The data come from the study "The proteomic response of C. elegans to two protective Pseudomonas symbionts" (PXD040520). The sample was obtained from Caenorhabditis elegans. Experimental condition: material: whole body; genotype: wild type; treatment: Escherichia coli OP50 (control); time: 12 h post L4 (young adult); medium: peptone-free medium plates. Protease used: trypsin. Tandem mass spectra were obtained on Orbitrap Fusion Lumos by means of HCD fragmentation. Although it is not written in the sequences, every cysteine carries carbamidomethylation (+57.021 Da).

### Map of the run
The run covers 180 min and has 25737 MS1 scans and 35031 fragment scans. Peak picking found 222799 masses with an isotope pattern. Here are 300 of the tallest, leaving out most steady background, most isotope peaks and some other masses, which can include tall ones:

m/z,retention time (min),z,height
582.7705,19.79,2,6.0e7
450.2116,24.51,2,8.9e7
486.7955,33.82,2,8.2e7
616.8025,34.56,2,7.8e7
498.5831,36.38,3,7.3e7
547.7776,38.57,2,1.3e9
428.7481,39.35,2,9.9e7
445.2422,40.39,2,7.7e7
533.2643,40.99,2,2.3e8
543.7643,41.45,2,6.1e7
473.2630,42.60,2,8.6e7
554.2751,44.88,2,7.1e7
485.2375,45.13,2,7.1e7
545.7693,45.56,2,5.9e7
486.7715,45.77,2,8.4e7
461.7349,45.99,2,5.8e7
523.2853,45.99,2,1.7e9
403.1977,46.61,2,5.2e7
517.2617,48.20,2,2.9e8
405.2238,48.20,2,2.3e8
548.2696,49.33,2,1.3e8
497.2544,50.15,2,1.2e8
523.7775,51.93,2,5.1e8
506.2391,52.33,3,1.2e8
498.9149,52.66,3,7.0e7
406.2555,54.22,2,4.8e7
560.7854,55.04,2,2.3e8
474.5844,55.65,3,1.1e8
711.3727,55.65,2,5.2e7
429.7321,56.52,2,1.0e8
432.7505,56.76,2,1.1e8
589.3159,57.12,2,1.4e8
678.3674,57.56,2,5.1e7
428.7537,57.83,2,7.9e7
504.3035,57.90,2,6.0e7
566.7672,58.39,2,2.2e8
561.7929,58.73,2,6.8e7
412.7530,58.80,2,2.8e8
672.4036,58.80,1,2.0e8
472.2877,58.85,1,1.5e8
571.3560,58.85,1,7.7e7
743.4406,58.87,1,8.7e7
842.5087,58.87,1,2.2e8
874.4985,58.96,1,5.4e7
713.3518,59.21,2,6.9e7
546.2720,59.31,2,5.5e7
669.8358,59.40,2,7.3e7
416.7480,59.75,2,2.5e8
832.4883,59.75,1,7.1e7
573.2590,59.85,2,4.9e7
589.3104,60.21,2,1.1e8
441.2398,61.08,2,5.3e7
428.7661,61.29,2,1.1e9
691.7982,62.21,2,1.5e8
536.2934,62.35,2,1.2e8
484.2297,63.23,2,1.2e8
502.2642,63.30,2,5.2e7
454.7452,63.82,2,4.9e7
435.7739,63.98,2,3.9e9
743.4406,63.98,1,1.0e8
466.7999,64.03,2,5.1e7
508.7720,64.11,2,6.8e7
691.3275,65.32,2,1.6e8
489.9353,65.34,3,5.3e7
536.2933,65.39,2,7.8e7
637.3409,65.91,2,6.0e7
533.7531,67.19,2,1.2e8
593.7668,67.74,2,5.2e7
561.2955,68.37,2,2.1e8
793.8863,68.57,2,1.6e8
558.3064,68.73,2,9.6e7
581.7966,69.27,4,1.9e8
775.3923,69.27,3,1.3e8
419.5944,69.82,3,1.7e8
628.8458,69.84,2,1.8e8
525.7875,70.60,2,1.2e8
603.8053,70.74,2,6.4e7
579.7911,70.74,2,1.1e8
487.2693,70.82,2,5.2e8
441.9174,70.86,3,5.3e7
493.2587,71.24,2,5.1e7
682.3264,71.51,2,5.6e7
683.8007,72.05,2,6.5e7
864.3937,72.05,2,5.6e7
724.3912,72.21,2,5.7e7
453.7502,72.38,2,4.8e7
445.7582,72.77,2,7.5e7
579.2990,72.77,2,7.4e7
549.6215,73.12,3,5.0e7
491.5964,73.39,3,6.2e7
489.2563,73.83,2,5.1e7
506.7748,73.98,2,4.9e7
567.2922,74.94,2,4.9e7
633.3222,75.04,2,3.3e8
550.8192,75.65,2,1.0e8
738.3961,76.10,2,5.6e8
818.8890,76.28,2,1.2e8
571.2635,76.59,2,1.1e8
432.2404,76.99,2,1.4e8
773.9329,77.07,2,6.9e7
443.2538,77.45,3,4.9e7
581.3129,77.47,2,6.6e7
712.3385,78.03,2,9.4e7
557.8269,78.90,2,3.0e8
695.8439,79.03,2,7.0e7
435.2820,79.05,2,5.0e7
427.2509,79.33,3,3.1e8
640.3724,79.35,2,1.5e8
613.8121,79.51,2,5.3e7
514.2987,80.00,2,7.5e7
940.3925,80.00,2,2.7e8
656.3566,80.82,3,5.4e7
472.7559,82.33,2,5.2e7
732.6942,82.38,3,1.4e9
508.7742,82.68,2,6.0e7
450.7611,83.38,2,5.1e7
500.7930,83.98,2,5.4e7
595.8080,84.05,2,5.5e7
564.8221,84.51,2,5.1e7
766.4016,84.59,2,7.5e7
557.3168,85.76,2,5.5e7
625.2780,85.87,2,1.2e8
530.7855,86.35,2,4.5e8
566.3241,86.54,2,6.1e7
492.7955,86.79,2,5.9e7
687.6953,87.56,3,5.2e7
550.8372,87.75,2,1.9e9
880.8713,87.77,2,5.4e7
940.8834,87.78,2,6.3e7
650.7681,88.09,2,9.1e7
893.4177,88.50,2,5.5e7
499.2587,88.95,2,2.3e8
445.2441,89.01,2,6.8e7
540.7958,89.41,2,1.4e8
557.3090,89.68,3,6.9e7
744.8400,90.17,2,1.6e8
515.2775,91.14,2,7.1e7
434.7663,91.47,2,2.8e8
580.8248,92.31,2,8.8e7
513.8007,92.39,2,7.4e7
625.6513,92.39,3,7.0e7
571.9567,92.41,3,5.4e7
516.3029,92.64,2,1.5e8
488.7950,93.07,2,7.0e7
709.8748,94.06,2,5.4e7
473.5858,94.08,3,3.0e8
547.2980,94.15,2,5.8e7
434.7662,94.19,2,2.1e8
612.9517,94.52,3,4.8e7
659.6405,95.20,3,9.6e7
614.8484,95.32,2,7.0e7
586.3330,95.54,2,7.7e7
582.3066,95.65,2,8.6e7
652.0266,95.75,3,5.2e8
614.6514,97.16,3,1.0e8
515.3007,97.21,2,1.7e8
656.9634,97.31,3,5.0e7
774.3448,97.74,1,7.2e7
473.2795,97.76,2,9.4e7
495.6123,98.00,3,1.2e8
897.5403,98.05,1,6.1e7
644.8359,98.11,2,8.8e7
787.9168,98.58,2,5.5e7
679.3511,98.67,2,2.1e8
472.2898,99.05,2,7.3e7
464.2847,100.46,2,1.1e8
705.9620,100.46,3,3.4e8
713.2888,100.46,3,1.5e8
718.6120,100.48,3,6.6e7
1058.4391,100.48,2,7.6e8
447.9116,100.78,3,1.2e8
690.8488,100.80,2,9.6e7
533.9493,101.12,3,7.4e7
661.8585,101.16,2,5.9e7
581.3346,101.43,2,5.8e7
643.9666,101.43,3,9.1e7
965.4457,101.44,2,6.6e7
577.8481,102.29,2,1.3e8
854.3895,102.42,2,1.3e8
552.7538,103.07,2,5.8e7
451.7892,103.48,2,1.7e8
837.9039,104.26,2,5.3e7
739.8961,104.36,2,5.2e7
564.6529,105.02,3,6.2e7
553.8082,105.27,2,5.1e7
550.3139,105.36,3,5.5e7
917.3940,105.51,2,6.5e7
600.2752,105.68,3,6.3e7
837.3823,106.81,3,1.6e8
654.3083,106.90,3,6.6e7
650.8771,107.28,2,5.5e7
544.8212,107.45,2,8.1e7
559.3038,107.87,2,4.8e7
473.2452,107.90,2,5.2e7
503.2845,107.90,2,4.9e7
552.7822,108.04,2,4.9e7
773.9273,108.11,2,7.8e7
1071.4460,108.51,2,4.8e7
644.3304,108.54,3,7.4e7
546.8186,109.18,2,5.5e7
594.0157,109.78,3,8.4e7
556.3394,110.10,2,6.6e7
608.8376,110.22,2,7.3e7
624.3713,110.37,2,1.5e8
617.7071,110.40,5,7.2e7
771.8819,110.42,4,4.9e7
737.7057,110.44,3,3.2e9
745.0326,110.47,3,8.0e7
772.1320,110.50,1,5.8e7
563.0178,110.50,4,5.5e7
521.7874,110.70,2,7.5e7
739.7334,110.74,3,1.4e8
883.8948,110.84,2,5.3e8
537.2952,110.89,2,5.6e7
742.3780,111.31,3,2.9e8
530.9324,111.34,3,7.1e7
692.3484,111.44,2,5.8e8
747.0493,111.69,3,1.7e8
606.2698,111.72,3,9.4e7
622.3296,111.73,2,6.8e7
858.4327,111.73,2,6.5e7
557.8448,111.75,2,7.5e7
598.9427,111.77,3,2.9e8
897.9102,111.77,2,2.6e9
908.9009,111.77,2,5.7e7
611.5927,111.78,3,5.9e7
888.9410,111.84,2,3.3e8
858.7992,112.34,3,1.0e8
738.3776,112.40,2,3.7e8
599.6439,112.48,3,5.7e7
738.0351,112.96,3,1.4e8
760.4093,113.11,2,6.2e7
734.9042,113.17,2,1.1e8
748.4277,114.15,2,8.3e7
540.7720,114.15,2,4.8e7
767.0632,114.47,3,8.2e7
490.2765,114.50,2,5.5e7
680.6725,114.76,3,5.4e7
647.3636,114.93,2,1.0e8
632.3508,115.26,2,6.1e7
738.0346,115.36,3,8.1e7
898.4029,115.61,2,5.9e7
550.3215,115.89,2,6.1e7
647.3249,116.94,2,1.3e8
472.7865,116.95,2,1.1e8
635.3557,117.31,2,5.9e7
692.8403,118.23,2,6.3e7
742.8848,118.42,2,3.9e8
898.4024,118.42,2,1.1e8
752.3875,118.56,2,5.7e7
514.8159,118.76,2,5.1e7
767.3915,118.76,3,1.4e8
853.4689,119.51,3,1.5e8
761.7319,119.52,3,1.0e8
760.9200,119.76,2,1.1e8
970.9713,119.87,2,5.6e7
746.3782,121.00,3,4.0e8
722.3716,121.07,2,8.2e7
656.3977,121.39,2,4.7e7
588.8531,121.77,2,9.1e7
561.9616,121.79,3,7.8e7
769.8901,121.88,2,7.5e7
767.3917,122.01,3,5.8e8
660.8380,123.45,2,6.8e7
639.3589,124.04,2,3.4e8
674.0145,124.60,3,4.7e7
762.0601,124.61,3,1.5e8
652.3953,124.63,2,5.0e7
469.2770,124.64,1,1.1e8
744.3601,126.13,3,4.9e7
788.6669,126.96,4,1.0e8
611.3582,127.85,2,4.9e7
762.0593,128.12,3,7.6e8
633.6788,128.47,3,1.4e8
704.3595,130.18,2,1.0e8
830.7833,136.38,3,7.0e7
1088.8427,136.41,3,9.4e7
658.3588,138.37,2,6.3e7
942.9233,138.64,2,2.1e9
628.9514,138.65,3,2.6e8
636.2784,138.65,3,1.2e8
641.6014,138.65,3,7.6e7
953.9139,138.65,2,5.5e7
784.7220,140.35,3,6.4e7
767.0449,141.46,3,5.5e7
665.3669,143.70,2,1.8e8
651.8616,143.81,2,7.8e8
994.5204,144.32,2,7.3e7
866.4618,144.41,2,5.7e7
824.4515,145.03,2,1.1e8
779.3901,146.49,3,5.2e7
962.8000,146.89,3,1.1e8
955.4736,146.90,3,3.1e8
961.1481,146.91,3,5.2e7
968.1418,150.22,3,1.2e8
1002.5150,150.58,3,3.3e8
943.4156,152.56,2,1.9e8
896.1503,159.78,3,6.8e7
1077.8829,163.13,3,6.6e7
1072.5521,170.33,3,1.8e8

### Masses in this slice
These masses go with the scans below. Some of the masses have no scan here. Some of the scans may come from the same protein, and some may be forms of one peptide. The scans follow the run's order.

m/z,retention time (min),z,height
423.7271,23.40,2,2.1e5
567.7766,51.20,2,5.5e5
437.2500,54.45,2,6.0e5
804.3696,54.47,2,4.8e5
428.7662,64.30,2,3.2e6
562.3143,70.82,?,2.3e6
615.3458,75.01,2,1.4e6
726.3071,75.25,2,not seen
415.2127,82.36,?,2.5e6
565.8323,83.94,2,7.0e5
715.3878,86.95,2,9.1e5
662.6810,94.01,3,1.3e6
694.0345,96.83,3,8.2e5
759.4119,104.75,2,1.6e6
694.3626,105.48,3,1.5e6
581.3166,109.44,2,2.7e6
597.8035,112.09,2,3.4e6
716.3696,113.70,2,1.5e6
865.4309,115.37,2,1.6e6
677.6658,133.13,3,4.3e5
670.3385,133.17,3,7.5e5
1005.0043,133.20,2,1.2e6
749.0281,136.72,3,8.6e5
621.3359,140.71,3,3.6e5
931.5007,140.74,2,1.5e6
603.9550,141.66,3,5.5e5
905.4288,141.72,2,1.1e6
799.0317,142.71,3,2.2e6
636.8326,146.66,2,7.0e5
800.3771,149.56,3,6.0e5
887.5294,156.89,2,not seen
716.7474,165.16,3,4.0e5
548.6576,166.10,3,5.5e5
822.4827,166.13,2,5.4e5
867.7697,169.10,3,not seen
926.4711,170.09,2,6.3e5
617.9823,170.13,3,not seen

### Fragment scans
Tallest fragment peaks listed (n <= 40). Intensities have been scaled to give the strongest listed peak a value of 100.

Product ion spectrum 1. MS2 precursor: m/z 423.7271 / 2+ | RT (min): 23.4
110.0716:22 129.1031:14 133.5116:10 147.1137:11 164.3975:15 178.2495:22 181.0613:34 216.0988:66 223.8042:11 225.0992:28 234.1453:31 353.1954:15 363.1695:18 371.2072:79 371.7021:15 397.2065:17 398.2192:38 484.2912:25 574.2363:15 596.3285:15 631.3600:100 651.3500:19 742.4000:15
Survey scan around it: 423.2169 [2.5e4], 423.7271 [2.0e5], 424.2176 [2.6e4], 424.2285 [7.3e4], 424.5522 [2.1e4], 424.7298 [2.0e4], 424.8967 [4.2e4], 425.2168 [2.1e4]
Peak assignments: imm H at 110.07; y1-H2O at 129.10; y1 at 147.11; b2 at 216.10; internal-HS at 225.10; y2 at 234.15; y3-H2O at 353.20; b3 at 363.17; y3 at 371.21; y6-NH3^2 at 371.70; internal-FLH at 398.22; y4 at 484.29; y5 at 631.36; y6-NH3 at 742.40
Match: SQFLHSK, 99%
Source protein: NADH dehydrogenase [ubiquinone] 1 alpha subcomplex subunit 9, mitochondrial (nduf-9, Q9N3H3)

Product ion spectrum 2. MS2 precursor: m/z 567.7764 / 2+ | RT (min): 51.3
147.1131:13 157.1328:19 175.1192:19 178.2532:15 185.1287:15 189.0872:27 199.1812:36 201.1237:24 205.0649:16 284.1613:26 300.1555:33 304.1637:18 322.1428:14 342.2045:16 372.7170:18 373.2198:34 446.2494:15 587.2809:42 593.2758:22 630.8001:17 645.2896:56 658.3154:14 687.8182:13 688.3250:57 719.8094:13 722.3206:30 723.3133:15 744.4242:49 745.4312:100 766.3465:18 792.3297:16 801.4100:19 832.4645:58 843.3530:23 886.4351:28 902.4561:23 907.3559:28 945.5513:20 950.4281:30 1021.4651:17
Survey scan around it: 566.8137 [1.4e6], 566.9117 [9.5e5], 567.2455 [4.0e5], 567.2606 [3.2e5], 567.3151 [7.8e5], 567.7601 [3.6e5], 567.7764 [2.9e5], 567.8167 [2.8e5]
Peak assignments: a2 at 157.13; y1 at 175.12; b2 at 185.13; b3 at 300.16; y5 at 593.28; y6-CH4SO at 658.32; y6 at 722.32; y8-CH4SO at 886.44; y8 at 950.43; y9 at 1021.47
Match: IADIEAEM(ox)AR, 99%
Source protein: Developmentally-regulated GTP-binding protein 1 (CELE_T28D6.6, G5EGL2)

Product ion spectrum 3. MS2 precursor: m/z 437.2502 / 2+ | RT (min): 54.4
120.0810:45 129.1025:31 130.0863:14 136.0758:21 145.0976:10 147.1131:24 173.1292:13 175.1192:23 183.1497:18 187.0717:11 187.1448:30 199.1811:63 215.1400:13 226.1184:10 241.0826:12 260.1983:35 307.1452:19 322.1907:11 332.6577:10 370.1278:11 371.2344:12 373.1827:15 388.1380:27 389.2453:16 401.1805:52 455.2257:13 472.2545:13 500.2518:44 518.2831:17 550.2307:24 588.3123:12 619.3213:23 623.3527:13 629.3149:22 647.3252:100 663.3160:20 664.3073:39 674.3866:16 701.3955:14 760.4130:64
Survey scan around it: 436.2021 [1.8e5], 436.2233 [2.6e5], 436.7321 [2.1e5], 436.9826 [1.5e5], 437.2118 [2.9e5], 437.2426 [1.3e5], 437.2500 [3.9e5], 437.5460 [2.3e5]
Peak assignments: y1-H2O at 129.10; y1-NH3 at 130.09; y1 at 147.11; a2 at 199.18; y2 at 260.20; internal-EEE-H2O at 370.13; y3-H2O at 371.23; internal-EEE at 388.14; y3 at 389.25; y4 at 518.28; y5-H2O at 629.31; y5 at 647.33; y6 at 760.41
Match: IIEEELK, 98%
Source protein: Ubiquitin carboxyl-terminal hydrolase 39 (usp-39, O44787)

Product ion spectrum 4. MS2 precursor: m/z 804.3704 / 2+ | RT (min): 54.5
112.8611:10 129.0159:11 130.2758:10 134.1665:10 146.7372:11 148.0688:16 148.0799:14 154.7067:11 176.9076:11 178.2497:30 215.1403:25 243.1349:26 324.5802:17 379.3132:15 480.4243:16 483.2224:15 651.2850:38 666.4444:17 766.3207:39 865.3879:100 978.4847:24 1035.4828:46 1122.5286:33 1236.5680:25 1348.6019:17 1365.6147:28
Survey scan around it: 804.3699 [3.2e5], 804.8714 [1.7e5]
Peak assignments: a2 at 215.14; b2 at 243.13; y5 at 651.29; y6 at 766.32; y7 at 865.39; y8 at 978.48; y9 at 1035.48; y10 at 1122.53; y11 at 1236.57; y12-NH3 at 1348.60; y12 at 1365.61
Match: LEENSGIVDCQSTR, 99%
Source protein: Mitochondrial-processing peptidase subunit alpha (mppa-1, Q95XN2)

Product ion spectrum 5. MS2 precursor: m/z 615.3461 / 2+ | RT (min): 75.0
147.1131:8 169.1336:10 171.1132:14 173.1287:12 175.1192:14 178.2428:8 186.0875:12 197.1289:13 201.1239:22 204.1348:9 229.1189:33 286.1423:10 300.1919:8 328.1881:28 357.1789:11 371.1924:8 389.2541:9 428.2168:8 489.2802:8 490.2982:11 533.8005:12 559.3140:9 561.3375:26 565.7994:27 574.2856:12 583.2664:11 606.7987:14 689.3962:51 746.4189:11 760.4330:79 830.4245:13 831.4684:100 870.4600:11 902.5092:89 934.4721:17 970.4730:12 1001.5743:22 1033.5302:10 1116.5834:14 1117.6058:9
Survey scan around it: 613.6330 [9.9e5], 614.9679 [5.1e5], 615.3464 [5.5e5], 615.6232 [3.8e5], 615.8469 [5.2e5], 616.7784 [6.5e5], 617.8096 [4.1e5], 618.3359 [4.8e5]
Peak assignments: internal-VA at 171.11; y1 at 175.12; a2 at 201.12; b2 at 229.12; internal-DVA at 286.14; a3 at 300.19; b3 at 328.19; internal-DVAA at 357.18; y3 at 389.25; y4 at 490.30; y5 at 561.34; y6 at 689.40; y7 at 760.43; y8 at 831.47; y9 at 902.51; y10 at 1001.57
Match: LDVAAAQATTIR, 99%
Source protein: Vacuolar protein sorting-associated protein 35 (F59G1.3, A1X3T7)

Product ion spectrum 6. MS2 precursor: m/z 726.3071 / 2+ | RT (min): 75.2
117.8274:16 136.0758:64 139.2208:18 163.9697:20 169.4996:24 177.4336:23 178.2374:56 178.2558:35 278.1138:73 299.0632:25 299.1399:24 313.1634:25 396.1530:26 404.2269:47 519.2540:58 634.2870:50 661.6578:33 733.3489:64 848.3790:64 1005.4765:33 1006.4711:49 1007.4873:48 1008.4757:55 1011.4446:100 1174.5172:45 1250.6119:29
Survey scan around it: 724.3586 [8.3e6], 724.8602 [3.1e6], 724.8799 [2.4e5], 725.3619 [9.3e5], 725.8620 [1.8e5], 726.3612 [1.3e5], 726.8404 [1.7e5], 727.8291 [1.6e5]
Peak assignments: imm Y at 136.08; b2 at 278.11; y4 at 404.23; y5 at 519.25; y6 at 634.29; y7 at 733.35; y8 at 848.38; y9 at 1011.44; y10 at 1174.52
Match: YNYYDVN(deam)DTGAR, 99%
Source protein: NADH dehydrogenase [ubiquinone] 1 alpha subcomplex subunit 9, mitochondrial (nduf-9, Q9N3H3)

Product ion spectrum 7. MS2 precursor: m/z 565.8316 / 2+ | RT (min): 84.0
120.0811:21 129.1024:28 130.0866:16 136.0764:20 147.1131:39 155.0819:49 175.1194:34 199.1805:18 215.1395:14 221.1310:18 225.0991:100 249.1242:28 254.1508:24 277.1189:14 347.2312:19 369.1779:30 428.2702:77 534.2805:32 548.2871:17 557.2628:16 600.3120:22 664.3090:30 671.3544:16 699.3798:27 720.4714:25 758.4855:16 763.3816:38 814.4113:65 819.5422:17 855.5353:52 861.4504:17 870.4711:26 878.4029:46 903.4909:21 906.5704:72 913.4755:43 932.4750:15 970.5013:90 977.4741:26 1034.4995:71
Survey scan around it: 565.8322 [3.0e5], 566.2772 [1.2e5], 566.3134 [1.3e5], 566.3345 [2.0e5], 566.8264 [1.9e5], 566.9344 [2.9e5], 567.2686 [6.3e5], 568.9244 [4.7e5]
Peak assignments: imm F at 120.08; y1-H2O at 129.10; y1-NH3 at 130.09; y1 at 147.11; b2 at 225.10; y3 at 347.23; b6 at 671.35; y6 at 720.47; y7 at 819.54; y8 at 906.57
Match: SHSVFLITVK, 99%
Source protein: Kinesin heavy chain (unc-116, P34540)

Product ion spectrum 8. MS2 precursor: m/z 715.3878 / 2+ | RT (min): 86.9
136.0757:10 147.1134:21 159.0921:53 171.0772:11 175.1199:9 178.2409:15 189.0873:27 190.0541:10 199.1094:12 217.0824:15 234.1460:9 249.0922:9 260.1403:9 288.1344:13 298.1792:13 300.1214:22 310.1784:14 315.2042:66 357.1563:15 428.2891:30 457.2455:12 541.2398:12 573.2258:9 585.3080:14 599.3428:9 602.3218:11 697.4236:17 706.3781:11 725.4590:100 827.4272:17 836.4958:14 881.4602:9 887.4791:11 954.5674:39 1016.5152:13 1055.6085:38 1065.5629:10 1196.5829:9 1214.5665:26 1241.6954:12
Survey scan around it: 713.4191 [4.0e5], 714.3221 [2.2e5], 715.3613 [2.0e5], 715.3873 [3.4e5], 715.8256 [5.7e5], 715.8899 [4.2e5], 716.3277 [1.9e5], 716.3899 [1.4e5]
Peak assignments: y1 at 147.11; imm W at 159.09; b2-H2O at 171.08; b2 at 189.09; internal-PT at 199.11; internal-TW-CO at 260.14; internal-TW at 288.13; y3-NH3 at 298.18; y3 at 315.20; b3-H2O at 357.16; y4 at 428.29; y7 at 725.46; y8-NH3 at 836.50; y9 at 954.57; y10 at 1055.61; y11 at 1241.70
Match: STWTTQPTVLPAK, 99%
Source protein: Mitochondrial-processing peptidase subunit alpha (mppa-1, Q95XN2)

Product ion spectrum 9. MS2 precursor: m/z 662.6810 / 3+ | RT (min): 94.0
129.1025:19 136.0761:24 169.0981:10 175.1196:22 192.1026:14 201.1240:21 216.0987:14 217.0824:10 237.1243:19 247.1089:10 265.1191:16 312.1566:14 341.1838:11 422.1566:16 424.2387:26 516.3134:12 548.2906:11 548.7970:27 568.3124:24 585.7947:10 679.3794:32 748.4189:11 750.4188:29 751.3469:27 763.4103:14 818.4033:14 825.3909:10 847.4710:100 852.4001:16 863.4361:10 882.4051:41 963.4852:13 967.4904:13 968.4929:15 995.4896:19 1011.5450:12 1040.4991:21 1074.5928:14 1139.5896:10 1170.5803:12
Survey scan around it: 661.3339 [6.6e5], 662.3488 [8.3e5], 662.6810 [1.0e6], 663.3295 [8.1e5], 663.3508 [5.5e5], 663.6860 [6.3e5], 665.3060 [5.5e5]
Peak assignments: imm Y at 136.08; internal-PA at 169.10; y1 at 175.12; internal-TV at 201.12; b2 at 216.10; internal-PDK at 341.18; y7^2 at 424.24; y4 at 516.31; internal-PDKGAV at 568.31; y5 at 679.38; y6 at 750.42; y14-NH3^2 at 763.41; y7 at 847.47; b10 at 1040.50; y10 at 1074.59
Match: NTVEQPDKGAVPAYLLDR, 90%
Source protein: Ribosome biogenesis protein NSA2 homolog (CELE_W09C5.1, G5EFH0)

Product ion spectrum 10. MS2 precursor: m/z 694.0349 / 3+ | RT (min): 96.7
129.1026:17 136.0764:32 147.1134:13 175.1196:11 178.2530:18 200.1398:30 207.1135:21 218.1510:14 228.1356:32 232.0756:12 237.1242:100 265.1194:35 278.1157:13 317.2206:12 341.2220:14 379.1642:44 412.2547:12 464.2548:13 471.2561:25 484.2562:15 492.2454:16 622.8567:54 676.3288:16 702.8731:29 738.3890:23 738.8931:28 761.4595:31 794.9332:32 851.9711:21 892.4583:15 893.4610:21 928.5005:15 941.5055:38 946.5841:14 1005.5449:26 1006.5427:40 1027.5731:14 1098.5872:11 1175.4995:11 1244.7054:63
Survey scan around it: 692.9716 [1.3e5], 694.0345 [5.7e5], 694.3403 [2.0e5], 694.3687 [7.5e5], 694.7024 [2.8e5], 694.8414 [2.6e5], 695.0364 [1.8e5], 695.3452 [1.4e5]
Peak assignments: y1-H2O at 129.10; imm Y at 136.08; y1 at 147.11; y2-H2O at 200.14; y2 at 218.15; internal-NI at 228.14; internal-AC at 232.08; a2 at 237.12; b2 at 265.12; internal-YN at 278.12; y3 at 317.22; internal-NII at 341.22; b3 at 379.16; internal-NIIA at 412.25; a4 at 464.25; internal-PNSGK at 484.26; b4 at 492.25; y12^2 at 622.86; y13^2 at 702.87; y14^2 at 738.39; y14^2 isotope at 738.89; y7 at 761.46; y15^2 at 794.93; y9 at 946.58; y12 at 1244.71
Match: TYNIIACPNSGKPYALVAK, 99%
Source protein: DUF4362 domain-containing protein (y62h9a.4, Q9XWT4)

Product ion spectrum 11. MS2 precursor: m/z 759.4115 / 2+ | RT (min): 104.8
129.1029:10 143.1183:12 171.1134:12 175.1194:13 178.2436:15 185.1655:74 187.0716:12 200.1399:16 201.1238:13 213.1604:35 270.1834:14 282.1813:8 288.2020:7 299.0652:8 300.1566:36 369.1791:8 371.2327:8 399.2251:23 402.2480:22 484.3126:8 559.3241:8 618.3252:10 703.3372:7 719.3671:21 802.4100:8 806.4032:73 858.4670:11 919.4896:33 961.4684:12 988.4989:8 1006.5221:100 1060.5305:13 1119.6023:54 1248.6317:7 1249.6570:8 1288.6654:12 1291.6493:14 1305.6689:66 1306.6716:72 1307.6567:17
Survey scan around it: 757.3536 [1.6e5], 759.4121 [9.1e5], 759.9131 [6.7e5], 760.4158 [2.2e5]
Peak assignments: internal-IG-CO at 143.12; internal-IG at 171.11; y1 at 175.12; a2 at 185.17; internal-GE at 187.07; internal-LS at 201.12; b2 at 213.16; b3 at 270.18; y2 at 288.20; internal-IGE at 300.16; a4 at 371.23; b4 at 399.23; y3 at 402.25; y5 at 618.33; y6 at 719.37; y7 at 806.40; y8 at 919.49; y9-H2O at 988.50; y9 at 1006.52; y10 at 1119.60; y11 at 1248.63; y12 at 1305.67; y12 isotope at 1306.67
Match: VIGELSLSTTDNIR, 99%
Source protein: Ubiquitin carboxyl-terminal hydrolase (usp-4, V6CJY2)

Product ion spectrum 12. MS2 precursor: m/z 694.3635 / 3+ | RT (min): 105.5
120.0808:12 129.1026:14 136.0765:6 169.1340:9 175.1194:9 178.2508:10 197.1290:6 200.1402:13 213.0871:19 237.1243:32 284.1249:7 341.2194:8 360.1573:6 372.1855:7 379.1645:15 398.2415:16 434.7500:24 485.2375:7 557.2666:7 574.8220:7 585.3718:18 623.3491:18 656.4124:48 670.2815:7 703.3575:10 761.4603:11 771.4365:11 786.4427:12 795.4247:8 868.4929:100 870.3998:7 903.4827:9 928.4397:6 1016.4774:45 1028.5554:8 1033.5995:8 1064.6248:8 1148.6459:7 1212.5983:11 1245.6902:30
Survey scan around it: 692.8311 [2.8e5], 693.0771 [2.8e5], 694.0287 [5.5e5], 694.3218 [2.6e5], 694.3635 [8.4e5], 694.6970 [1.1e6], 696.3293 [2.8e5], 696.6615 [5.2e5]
Against scan 10, this peptide measures about 0.99 Da heavier. Shared peaks include scan 10's b3 and y7. Moved by the same mass, divided by the ion's charge: scan 10's y12 to 1245.69, y12^2 to 623.35, y13^2 to 703.36, y15^2 to 795.42.
Peak assignments: y1-H2O at 129.10; imm Y at 136.08; a2 at 237.12; internal-NII at 341.22; b3 at 379.16; internal-PN(deam)SGK at 485.24; y11^2 at 574.82; y12^2 at 623.35; y13^2 at 703.36; y7 at 761.46; y15^2 at 795.42; y11 at 1148.65; y12 at 1245.69
Match: TYNIIACPN(deam)SGKPYALVAK, 90%
Source protein: DUF4362 domain-containing protein (y62h9a.4, Q9XWT4)
Looks chimeric with: KAPESGSPDFPVPDAPLTVR, 3+, precursor 694.03. Ions: y1 at 175.12; b2 at 200.14; y5 at 585.37; y6 at 656.41; y7 at 771.44; y8 at 868.49; b10 at 1016.48; b12 at 1212.60

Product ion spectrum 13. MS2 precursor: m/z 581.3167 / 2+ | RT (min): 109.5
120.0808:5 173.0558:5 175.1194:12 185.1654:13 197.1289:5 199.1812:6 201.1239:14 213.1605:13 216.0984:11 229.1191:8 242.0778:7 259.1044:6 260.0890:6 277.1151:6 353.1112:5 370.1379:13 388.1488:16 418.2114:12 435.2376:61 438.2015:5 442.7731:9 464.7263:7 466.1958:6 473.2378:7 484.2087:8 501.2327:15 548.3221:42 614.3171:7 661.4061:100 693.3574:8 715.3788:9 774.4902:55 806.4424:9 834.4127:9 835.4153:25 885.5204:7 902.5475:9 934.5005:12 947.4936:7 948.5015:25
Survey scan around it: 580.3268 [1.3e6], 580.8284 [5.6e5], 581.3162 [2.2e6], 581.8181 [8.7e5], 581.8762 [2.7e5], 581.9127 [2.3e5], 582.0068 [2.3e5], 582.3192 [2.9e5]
Peak assignments: b2 at 173.06; y1 at 175.12; internal-SQ at 216.10; b3-H2O at 242.08; b3 at 260.09; b4-H2O at 370.14; b4 at 388.15; y3-NH3 at 418.21; y3 at 435.24; a5 at 473.24; b5-NH3 at 484.21; b5 at 501.23; y4 at 548.32; b6 at 614.32; y5 at 661.41; y6 at 774.49; b8-H2O at 806.44; y7-NH3 at 885.52; y7 at 902.55
Match: N(deam)GSQIIIPYR, 99%
Source protein: NADH dehydrogenase [ubiquinone] 1 alpha subcomplex subunit 9, mitochondrial (nduf-9, Q9N3H3)

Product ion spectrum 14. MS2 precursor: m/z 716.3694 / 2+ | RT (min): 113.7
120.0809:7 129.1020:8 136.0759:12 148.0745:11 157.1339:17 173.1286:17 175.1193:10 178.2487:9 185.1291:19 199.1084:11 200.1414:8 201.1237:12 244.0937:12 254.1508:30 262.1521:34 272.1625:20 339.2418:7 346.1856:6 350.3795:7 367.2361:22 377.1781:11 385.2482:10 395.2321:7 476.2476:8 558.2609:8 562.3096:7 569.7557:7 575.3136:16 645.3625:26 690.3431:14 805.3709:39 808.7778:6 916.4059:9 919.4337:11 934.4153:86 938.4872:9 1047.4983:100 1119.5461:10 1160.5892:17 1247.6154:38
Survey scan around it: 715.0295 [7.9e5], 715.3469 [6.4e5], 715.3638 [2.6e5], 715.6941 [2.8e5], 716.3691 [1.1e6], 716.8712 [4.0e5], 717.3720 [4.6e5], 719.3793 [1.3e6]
Peak assignments: a2 at 157.13; internal-LS-CO at 173.13; y1 at 175.12; b2 at 185.13; internal-LS at 201.12; b3-H2O at 254.15; y2 at 262.15; b3 at 272.16; b4-H2O at 367.24; y3 at 377.18; b4 at 385.25; y4 at 476.25; y5 at 575.31; y6 at 690.34; y7 at 805.37; y8-H2O at 916.41; y8 at 934.42; b9-H2O at 938.49; y9 at 1047.50; y10 at 1160.59; y11 at 1247.62
Match: ALSILEDDVVDSR, 99%
Source protein: Vacuolar protein sorting-associated protein 35 (F59G1.3, A1X3T7)

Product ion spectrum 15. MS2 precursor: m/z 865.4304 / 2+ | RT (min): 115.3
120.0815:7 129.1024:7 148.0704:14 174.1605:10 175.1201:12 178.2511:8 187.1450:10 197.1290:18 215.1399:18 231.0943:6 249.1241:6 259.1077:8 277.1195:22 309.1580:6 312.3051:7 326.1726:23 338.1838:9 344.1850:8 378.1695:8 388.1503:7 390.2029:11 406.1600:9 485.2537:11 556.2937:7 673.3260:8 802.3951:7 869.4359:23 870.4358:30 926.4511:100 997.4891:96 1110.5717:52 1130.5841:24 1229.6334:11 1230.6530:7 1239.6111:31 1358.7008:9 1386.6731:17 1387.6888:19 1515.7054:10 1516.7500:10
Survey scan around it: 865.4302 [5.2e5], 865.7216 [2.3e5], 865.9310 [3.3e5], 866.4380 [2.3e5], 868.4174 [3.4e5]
Peak assignments: imm F at 120.08; y1 at 175.12; a2 at 187.15; b2-H2O at 197.13; b2 at 215.14; internal-EF-CO at 249.12; internal-EF-H2O at 259.11; internal-EF at 277.12; b3-H2O at 326.17; y2 at 338.18; b3 at 344.19; internal-TEF at 378.17; internal-EFE-H2O at 388.15; internal-FEL at 390.20; internal-EFE at 406.16; y3 at 485.25; y4 at 556.29; y7 at 869.44; y8 at 926.45; y9 at 997.49; y10 at 1110.57; y11 at 1239.61; y12 at 1386.67
Match: LTEFELAGGQQAFYR, 99%
Source protein: NADH dehydrogenase [ubiquinone] 1 alpha subcomplex subunit 9, mitochondrial (nduf-9, Q9N3H3)

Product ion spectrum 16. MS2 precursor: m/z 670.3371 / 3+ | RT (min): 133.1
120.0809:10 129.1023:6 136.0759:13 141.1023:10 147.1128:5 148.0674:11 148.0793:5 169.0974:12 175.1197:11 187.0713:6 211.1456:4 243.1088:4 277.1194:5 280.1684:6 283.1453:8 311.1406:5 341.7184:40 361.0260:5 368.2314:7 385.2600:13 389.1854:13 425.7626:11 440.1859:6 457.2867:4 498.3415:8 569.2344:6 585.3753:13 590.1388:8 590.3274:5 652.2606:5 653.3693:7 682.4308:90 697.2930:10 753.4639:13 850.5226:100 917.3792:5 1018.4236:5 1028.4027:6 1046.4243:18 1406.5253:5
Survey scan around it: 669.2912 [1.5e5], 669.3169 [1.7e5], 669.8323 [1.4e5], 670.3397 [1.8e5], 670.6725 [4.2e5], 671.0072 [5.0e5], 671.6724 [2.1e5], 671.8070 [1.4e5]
Peak assignments: imm F at 120.08; imm Y at 136.08; internal-PA-CO at 141.10; internal-PA at 169.10; y1 at 175.12; internal-GE at 187.07; internal-LP at 211.15; internal-FE at 277.12; a2 at 283.15; b2 at 311.14; y6^2 at 341.72; y3-NH3 at 368.23; y3 at 385.26; y8^2 at 425.76; b3 at 440.19; y4 at 498.34; b4 at 569.23; y5 at 585.38; y6 at 682.43; b5 at 697.29; y7 at 753.46; y8 at 850.52; b7 at 917.38; a8 at 1018.42; b8-H2O at 1028.40; b8 at 1046.42
Match: YFEEQYGELPAPSLPLR, 99%
Source protein: NADH dehydrogenase [ubiquinone] 1 alpha subcomplex subunit 9, mitochondrial (nduf-9, Q9N3H3)

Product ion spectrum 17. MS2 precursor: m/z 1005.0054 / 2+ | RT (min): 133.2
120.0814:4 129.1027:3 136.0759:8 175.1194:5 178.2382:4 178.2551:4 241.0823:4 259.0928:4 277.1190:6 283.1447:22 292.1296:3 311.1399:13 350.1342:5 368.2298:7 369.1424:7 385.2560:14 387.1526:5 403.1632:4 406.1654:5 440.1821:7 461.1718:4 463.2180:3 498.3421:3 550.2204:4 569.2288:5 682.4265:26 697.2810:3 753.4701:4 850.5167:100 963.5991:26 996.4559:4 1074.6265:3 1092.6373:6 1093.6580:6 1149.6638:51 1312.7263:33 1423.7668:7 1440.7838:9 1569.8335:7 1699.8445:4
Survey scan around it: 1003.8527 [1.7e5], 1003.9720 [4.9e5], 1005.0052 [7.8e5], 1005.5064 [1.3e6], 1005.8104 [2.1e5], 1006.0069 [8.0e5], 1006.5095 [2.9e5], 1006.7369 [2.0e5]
Same neutral mass as scan 16, in a different charge state and at about the same time. The peaks in common include scan 16's b4, b5, y1, y3, y4, y6, y7 and y8.
Peak assignments: imm F at 120.08; imm Y at 136.08; y1 at 175.12; internal-EE-H2O at 241.08; internal-EE at 259.09; internal-FE at 277.12; a2 at 283.14; internal-QY at 292.13; b2 at 311.14; internal-YGE at 350.13; y3-NH3 at 368.23; internal-EEQ-H2O at 369.14; y3 at 385.26; internal-EEQ at 387.15; b3 at 440.18; internal-YGEL at 463.22; y4 at 498.34; b4 at 569.23; y6 at 682.43; b5 at 697.28; y7 at 753.47; y8 at 850.52; y9 at 963.60; y10-H2O at 1074.63; y10 at 1092.64; y11 at 1149.66; y12 at 1312.73; y13-NH3 at 1423.77; y13 at 1440.78; y14 at 1569.83
Match: YFEEQYGELPAPSLPLR, 99%
Source protein: NADH dehydrogenase [ubiquinone] 1 alpha subcomplex subunit 9, mitochondrial (nduf-9, Q9N3H3)

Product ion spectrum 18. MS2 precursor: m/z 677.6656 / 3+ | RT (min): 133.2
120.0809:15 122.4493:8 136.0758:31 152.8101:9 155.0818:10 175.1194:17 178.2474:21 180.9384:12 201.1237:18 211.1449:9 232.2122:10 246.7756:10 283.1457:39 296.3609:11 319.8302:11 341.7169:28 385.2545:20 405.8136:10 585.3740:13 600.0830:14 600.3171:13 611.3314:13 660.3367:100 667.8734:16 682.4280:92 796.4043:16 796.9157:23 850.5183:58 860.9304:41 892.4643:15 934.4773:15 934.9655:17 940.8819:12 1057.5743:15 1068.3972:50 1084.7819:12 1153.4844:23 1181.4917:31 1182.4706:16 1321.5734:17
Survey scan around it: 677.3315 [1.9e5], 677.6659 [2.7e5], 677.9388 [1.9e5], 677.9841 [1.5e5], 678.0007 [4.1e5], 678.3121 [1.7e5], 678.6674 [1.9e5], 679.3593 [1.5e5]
Against scan 17, the neutral mass is about 21.98 Da heavier. Recurring here: that scan's y1, y3, y6 and y8.
Peak assignments: imm F at 120.08; imm Y at 136.08; y1 at 175.12; internal-SL at 201.12; internal-LP at 211.14; a2 at 283.15; y6^2 at 341.72; y3 at 385.25; y5 at 585.37; y6 at 682.43; y14^2 at 796.40; y8 at 850.52; y15^2 at 860.93; b8 at 1068.40; a9 at 1153.48; b9 at 1181.49
Match: YFEEQYGELPAPSLPLR plus a sodium ion in place of a proton (+21.982 Da), site not determined, 90%
Source protein: NADH dehydrogenase [ubiquinone] 1 alpha subcomplex subunit 9, mitochondrial (nduf-9, Q9N3H3)

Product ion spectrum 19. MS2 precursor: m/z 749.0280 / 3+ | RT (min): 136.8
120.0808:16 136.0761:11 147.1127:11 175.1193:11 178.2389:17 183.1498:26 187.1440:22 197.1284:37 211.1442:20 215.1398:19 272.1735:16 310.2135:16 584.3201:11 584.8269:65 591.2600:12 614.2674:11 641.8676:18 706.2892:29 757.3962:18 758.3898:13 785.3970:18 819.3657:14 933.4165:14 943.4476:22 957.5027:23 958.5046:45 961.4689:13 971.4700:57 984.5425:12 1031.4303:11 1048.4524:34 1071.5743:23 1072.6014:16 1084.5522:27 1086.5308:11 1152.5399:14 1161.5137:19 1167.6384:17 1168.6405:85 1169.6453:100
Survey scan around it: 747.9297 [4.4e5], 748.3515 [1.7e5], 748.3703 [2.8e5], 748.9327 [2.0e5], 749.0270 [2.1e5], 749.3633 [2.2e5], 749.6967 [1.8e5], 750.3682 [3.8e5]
Peak assignments: y1 at 147.11; y5 at 591.26; y6 at 706.29; b7 at 785.40; y7 at 819.37; y8 at 933.42; b9 at 971.47; y9-NH3 at 1031.43; y9 at 1048.45; b10 at 1084.55; y10 at 1161.51
Match: KIADDELGELLDNIDADEEK, 90%
Source protein: SPARC (ost-1, P34714)

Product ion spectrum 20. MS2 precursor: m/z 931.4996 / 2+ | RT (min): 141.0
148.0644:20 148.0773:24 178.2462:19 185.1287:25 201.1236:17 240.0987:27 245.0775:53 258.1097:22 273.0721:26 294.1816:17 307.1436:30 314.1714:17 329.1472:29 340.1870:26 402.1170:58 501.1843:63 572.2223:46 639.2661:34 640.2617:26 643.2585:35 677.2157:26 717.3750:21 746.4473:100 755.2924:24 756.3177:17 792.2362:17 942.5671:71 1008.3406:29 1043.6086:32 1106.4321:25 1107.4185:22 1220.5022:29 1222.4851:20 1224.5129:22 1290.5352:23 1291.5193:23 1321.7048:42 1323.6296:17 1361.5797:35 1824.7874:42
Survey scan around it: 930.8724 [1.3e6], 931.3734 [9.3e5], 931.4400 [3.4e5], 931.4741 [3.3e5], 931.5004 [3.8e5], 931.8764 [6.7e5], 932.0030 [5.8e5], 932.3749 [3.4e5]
Peak assignments: b2 at 185.13; y2 at 294.18; b3 at 314.17; internal-AEQ at 329.15; internal-PEI at 340.19; y6 at 746.45; y8 at 942.57; y9 at 1043.61; y11 at 1321.70
Match: LAEQVDYTPVPEILFK, 90%
Source protein: Ubiquitin carboxyl-terminal hydrolase (usp-4, V6CJY2)

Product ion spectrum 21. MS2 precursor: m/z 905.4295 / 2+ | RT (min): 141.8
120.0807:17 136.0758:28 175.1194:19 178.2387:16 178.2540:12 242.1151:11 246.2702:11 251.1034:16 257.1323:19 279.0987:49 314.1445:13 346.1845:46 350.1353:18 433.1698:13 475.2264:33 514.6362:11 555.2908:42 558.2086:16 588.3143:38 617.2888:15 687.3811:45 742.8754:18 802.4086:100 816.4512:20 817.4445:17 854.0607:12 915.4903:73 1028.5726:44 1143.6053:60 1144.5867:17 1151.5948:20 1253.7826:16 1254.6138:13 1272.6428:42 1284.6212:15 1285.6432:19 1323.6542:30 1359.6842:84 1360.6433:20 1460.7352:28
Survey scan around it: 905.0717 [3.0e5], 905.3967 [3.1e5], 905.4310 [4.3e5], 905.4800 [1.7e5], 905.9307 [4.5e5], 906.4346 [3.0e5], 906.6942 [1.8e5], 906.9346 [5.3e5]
Peak assignments: imm Y at 136.08; y1 at 175.12; a2 at 251.10; b2 at 279.10; y3 at 346.18; b3 at 350.14; b4-H2O at 433.17; y4 at 475.23; y5 at 588.31; y6 at 687.38; y7 at 802.41; y8 at 915.49; y9 at 1028.57; y10 at 1143.61; y11 at 1272.64; y12 at 1359.68; y13 at 1460.74
Match: YDATSEDLIDVIEGNR, 99%
Source protein: Developmentally-regulated GTP-binding protein 1 (CELE_T28D6.6, G5EGL2)

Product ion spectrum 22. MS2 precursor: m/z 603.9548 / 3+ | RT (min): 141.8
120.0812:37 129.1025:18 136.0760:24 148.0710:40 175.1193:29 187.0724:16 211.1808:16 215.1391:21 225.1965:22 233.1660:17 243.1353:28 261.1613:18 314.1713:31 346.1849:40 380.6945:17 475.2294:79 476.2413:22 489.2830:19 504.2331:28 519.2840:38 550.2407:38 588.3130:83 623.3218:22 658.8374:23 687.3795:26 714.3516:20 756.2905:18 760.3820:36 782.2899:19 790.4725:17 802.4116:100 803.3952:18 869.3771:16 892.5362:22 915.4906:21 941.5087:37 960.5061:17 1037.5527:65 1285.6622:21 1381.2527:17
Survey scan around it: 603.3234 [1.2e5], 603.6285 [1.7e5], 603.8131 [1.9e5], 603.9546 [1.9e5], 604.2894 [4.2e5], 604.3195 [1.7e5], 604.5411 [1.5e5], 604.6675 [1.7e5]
The same neutral mass as scan 21, at another charge and at about the same time. Shared peaks include that scan's y1, y3, y4, y5, y6, y7 and y8.
Peak assignments: imm Y at 136.08; y1 at 175.12; y3 at 346.18; y4 at 475.23; y5 at 588.31; y6 at 687.38; b7 at 782.29; y7 at 802.41; y8 at 915.49
Match: YDATSEDLIDVIEGNR, 99%
Source protein: Developmentally-regulated GTP-binding protein 1 (CELE_T28D6.6, G5EGL2)

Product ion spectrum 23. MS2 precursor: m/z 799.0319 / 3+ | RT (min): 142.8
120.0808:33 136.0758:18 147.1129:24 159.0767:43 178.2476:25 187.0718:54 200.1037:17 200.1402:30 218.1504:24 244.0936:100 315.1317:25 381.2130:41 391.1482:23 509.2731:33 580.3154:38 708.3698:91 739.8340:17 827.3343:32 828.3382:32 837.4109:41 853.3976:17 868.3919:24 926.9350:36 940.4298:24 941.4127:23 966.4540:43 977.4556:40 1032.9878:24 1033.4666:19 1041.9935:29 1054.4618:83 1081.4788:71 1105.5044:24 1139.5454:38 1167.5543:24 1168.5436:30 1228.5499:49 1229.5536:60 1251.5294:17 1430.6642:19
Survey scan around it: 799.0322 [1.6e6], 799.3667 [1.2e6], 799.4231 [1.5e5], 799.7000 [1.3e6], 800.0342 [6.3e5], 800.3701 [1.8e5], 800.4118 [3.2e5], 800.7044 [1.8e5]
Peak assignments: nothing assigned
Match: unassigned

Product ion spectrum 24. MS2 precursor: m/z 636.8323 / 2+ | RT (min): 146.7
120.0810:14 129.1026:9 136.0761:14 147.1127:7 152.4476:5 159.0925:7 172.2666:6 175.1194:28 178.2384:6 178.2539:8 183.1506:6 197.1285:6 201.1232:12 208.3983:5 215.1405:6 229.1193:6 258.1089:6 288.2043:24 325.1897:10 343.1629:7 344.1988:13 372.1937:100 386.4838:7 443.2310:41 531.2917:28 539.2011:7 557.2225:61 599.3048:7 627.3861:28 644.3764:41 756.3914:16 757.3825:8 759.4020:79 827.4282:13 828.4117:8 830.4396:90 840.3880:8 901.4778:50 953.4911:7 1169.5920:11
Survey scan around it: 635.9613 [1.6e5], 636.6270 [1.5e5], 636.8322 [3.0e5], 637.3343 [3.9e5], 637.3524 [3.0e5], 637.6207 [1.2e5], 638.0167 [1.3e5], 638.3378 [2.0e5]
Peak assignments: imm F at 120.08; y1 at 175.12; internal-DL-CO at 201.12; internal-DL at 229.12; internal-AAD at 258.11; y2 at 288.20; internal-DLN at 343.16; a3 at 344.20; b3 at 372.19; b4 at 443.23; y4 at 531.29; y5 at 644.38; y6 at 759.40; y7 at 830.44; y8 at 901.48
Match: (pyro)-QFLAADLNEIR, 99%
Source protein: Delta(9)-fatty-acid desaturase fat-5 (fat-5, G5ED44)

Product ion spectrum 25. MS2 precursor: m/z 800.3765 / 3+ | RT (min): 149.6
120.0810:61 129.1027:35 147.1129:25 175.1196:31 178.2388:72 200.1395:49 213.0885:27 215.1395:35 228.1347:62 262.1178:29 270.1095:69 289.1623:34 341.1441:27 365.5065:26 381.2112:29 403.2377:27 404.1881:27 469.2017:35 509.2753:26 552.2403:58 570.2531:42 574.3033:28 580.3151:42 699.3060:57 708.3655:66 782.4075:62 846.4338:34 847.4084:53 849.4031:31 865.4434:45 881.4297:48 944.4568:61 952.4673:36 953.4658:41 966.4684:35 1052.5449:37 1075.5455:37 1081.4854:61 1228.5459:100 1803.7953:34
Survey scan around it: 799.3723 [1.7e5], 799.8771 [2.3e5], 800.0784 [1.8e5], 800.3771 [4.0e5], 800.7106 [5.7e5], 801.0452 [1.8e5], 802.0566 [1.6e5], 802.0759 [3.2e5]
Peak assignments: imm F at 120.08; y1-H2O at 129.10; y1 at 147.11; y2-H2O at 200.14; b2 at 213.09; internal-NI at 228.13; internal-FN at 262.12; b3 at 270.11; b4 at 341.14; y3 at 381.21; b5 at 469.20; y4 at 509.28; b6-H2O at 552.24; b6 at 570.25; y5 at 580.32; b7-H2O at 699.31; y7 at 708.37; b9 at 944.46; y9 at 966.47; y10 at 1081.49; y11 at 1228.55
Match: (+26)-DAGAQTFNINIFDEEGAAQYAK, 85%
Source protein: Translocon-associated protein subunit delta (trap-4, Q9U238)

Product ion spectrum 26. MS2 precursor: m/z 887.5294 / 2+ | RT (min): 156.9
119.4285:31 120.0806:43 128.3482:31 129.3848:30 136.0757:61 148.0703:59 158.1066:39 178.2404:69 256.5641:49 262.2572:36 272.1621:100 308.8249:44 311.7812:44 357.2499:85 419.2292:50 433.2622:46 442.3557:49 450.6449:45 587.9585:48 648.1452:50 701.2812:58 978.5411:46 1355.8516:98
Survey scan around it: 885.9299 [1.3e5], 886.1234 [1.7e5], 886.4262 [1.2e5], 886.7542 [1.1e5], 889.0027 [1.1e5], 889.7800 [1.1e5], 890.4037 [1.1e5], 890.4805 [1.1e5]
Peak assignments: imm F at 120.08; imm Y at 136.08; b3 at 272.16; y3 at 357.25; b4 at 419.23; b9 at 978.54; y12 at 1355.85
Match: TGLFPVTYVQVLVPLK, 90%
Source protein: Endophilin-A homolog (unc-57, B1V8A0)

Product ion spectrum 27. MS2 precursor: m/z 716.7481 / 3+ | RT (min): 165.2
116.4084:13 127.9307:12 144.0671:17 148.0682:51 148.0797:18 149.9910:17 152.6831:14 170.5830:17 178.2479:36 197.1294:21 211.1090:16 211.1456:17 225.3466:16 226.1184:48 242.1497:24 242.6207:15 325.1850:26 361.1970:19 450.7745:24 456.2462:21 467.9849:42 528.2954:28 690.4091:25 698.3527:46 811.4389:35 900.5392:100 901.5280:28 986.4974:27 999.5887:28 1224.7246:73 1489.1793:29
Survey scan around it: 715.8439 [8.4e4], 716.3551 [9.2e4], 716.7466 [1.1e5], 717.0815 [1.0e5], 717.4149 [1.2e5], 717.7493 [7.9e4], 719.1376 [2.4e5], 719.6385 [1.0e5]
Peak assignments: y8^2 at 450.77; b4 at 456.25; y6 at 690.41; b6 at 698.35; b7 at 811.44; y8 at 900.54; y9 at 999.59; y11 at 1224.72
Match: DVQLQNIIPQVPLSTLLEK, 90%
Source protein: Ubiquitin carboxyl-terminal hydrolase 39 (usp-39, O44787)

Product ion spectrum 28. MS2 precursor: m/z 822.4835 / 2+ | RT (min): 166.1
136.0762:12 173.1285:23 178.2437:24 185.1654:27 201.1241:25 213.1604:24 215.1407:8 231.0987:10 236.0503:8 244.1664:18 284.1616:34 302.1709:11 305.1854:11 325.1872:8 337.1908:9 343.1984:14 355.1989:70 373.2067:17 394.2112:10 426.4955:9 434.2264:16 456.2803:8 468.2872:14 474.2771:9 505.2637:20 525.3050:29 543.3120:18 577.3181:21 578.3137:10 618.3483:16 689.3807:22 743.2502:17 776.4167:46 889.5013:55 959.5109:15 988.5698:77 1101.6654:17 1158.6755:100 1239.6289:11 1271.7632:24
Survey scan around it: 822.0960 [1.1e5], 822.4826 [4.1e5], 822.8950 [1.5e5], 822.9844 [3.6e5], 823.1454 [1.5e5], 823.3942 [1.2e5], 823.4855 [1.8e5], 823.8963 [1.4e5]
Peak assignments: a2 at 173.13; internal-IV-CO at 185.17; b2 at 201.12; internal-IV at 213.16; internal-LT at 215.14; b3-H2O at 284.16; b3 at 302.17; y3 at 305.19; internal-TALG at 343.20; b4-H2O at 355.20; b4 at 373.21; y4 at 434.23; b5-H2O at 468.29; y5 at 505.26; b6-H2O at 525.31; b6 at 543.31; y6 at 618.35; y7 at 689.38; y8 at 776.42; y9 at 889.50; y10 at 988.57; y11 at 1101.67; y12 at 1158.68; y13 at 1271.76
Match: SLTALGIVISALAEGTK, 99%
Source protein: Kinesin heavy chain (unc-116, P34540)

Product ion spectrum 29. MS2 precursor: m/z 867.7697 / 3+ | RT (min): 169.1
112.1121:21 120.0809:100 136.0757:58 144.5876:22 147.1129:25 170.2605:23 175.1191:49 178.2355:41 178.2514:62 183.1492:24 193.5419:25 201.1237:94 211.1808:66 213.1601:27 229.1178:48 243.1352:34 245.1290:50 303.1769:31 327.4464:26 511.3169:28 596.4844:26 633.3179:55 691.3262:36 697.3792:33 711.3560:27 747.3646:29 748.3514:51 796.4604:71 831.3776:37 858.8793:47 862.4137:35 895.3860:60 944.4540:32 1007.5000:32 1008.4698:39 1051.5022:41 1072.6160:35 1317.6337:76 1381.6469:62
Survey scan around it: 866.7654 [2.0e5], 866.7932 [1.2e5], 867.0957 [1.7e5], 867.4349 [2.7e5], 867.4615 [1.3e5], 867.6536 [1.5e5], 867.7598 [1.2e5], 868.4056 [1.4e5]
Peak assignments: imm F at 120.08; imm Y at 136.08; y1 at 175.12; internal-SI at 201.12; b2 at 213.16; internal-EL at 243.14; internal-FP at 245.13; y5 at 633.32; y11^2 at 691.33; b7 at 697.38; y6 at 748.35; b8 at 796.46; y7 at 895.39; y16-H2O^2 at 1007.50; y8 at 1008.47; b10 at 1072.62; y11-CH4SO at 1317.63; y11 at 1381.65
Match: VLGELGQVLYFPFELM(ox)DEESIR with an M+1 precursor, 90%
Source protein: NADH dehydrogenase [ubiquinone] 1 alpha subcomplex subunit 9, mitochondrial (nduf-9, Q9N3H3)

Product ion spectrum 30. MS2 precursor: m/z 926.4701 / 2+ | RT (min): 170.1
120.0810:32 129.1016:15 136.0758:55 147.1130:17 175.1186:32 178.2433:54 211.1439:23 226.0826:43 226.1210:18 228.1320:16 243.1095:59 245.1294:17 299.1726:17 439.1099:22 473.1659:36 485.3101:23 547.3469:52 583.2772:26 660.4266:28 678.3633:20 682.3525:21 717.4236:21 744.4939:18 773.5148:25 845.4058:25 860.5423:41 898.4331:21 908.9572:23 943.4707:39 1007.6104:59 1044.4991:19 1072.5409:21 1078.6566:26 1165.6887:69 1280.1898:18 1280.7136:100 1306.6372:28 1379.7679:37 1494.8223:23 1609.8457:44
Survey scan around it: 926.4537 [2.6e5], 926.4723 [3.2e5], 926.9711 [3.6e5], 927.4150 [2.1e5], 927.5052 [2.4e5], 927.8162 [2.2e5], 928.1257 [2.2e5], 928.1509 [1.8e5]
Peak assignments: imm F at 120.08; y1-H2O at 129.10; y1 at 147.11; b2-NH3 at 226.08; b2 at 243.11; b4 at 473.17; y5 at 547.35; y6 at 660.43; y7 at 773.51; y8 at 860.54; y9 at 1007.61; y10 at 1078.66; y11 at 1165.69; y12 at 1280.71; y13 at 1379.77; y14 at 1494.82; y15 at 1609.85
Match: NQDDVDSAFSLISSLLK, 99%
Source protein: Vacuolar protein sorting-associated protein 35 (F59G1.3, A1X3T7)

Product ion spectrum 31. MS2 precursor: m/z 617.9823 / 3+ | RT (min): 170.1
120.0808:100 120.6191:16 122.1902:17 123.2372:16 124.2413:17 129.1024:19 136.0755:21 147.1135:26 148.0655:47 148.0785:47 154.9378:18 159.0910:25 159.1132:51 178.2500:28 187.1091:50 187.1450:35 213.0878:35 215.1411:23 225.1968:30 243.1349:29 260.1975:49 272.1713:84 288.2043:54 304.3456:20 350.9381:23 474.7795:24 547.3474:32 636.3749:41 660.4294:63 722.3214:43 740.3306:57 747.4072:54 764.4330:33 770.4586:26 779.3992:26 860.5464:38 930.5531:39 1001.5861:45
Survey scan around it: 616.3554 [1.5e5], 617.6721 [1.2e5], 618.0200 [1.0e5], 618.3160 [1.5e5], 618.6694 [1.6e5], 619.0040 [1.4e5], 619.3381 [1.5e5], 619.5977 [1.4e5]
Same neutral mass as scan 30, in a different charge state and at about the same time. Shared peaks include that scan's y1, y5, y6 and y8.
Peak assignments: imm F at 120.08; y1-H2O at 129.10; y1 at 147.11; y3^2 at 187.15; y2 at 260.20; y5 at 547.35; y6 at 660.43; y8 at 860.55
Match: NQDDVDSAFSLISSLLK, 90%
Source protein: Vacuolar protein sorting-associated protein 35 (F59G1.3, A1X3T7)

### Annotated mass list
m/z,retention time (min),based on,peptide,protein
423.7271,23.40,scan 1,SQFLHSK,nduf-9
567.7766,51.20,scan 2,IADIEAEM(ox)AR,Developmentally-regulated GTP-binding protein 1 (G5EGL2)
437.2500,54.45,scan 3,IIEEELK,usp-39
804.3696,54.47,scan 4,LEENSGIVDCQSTR,mppa-1
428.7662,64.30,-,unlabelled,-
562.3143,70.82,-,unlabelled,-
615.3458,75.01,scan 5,LDVAAAQATTIR,F59G1.3
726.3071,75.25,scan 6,YNYYDVN(deam)DTGAR,nduf-9
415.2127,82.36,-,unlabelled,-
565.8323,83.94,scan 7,SHSVFLITVK,unc-116
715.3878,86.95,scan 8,STWTTQPTVLPAK,mppa-1
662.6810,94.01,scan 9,NTVEQPDKGAVPAYLLDR,Ribosome biogenesis protein NSA2 homolog (G5EFH0)
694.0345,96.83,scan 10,TYNIIACPNSGKPYALVAK,y62h9a.4
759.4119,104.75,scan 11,VIGELSLSTTDNIR,usp-4
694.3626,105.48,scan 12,TYNIIACPN(deam)SGKPYALVAK,y62h9a.4
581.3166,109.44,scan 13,N(deam)GSQIIIPYR,nduf-9
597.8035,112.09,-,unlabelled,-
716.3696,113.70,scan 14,ALSILEDDVVDSR,F59G1.3
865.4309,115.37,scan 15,LTEFELAGGQQAFYR,nduf-9
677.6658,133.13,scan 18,YFEEQYGELPAPSLPLR with a sodium ion in place of a proton (+21.982 Da); the site is not settled,nduf-9
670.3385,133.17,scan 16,YFEEQYGELPAPSLPLR,nduf-9
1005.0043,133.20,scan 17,YFEEQYGELPAPSLPLR,nduf-9
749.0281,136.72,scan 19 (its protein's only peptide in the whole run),KIADDELGELLDNIDADEEK,ost-1 (rests on one peptide)
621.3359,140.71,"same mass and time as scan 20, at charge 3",LAEQVDYTPVPEILFK,usp-4
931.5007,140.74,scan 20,LAEQVDYTPVPEILFK,usp-4
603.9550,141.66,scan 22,YDATSEDLIDVIEGNR,Developmentally-regulated GTP-binding protein 1 (G5EGL2)
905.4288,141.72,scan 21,YDATSEDLIDVIEGNR,Developmentally-regulated GTP-binding protein 1 (G5EGL2)
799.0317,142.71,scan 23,unlabelled,-
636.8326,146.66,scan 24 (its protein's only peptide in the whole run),(pyro)-QFLAADLNEIR,fat-5 (rests on one peptide)
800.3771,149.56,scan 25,(+26)-DAGAQTFNINIFDEEGAAQYAK,trap-4
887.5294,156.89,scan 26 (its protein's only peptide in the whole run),TGLFPVTYVQVLVPLK,unc-57 (rests on one peptide)
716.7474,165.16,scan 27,DVQLQNIIPQVPLSTLLEK,usp-39
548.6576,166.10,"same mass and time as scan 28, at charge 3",SLTALGIVISALAEGTK,unc-116
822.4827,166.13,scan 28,SLTALGIVISALAEGTK,unc-116
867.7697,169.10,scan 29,VLGELGQVLYFPFELM(ox)DEESIR with an M+1 precursor,nduf-9
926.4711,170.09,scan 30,NQDDVDSAFSLISSLLK,F59G1.3
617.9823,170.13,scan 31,NQDDVDSAFSLISSLLK,F59G1.3

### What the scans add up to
- Scans 1, 6, 13, 15, 16, 17, 18 and 29: 6 peptides of NADH dehydrogenase [ubiquinone] 1 alpha subcomplex subunit 9, mitochondrial (nduf-9, Q9N3H3). These scans cover residues 82-91, 102-123, 145-156, 191-197, 369-383 and 388-404 of its 431 residues.
- Scans 2, 21 and 22: 2 peptides of Developmentally-regulated GTP-binding protein 1 (CELE_T28D6.6, G5EGL2). These scans cover residues 7-16 and 221-236 of its 366 residues.
- Scans 3 and 27: 2 peptides of Ubiquitin carboxyl-terminal hydrolase 39 (usp-39, O44787). These scans cover residues 103-109 and 433-451 of its 602 residues.
- Scans 4 and 8: 2 peptides of Mitochondrial-processing peptidase subunit alpha (mppa-1, Q95XN2). These scans cover residues 122-135 and 265-277 of its 514 residues.
- Scans 5, 14, 30 and 31: 3 peptides of Vacuolar protein sorting-associated protein 35 (F59G1.3, A1X3T7). These scans cover residues 475-491, 633-645 and 805-816 of its 826 residues.
- Scans 7 and 28: 2 peptides of Kinesin heavy chain (unc-116, P34540). These scans cover residues 207-216 and 260-276 of its 815 residues.
- Scans 11 and 20: 2 peptides of Ubiquitin carboxyl-terminal hydrolase (usp-4, V6CJY2). These scans cover residues 96-111 and 176-189 of its 980 residues.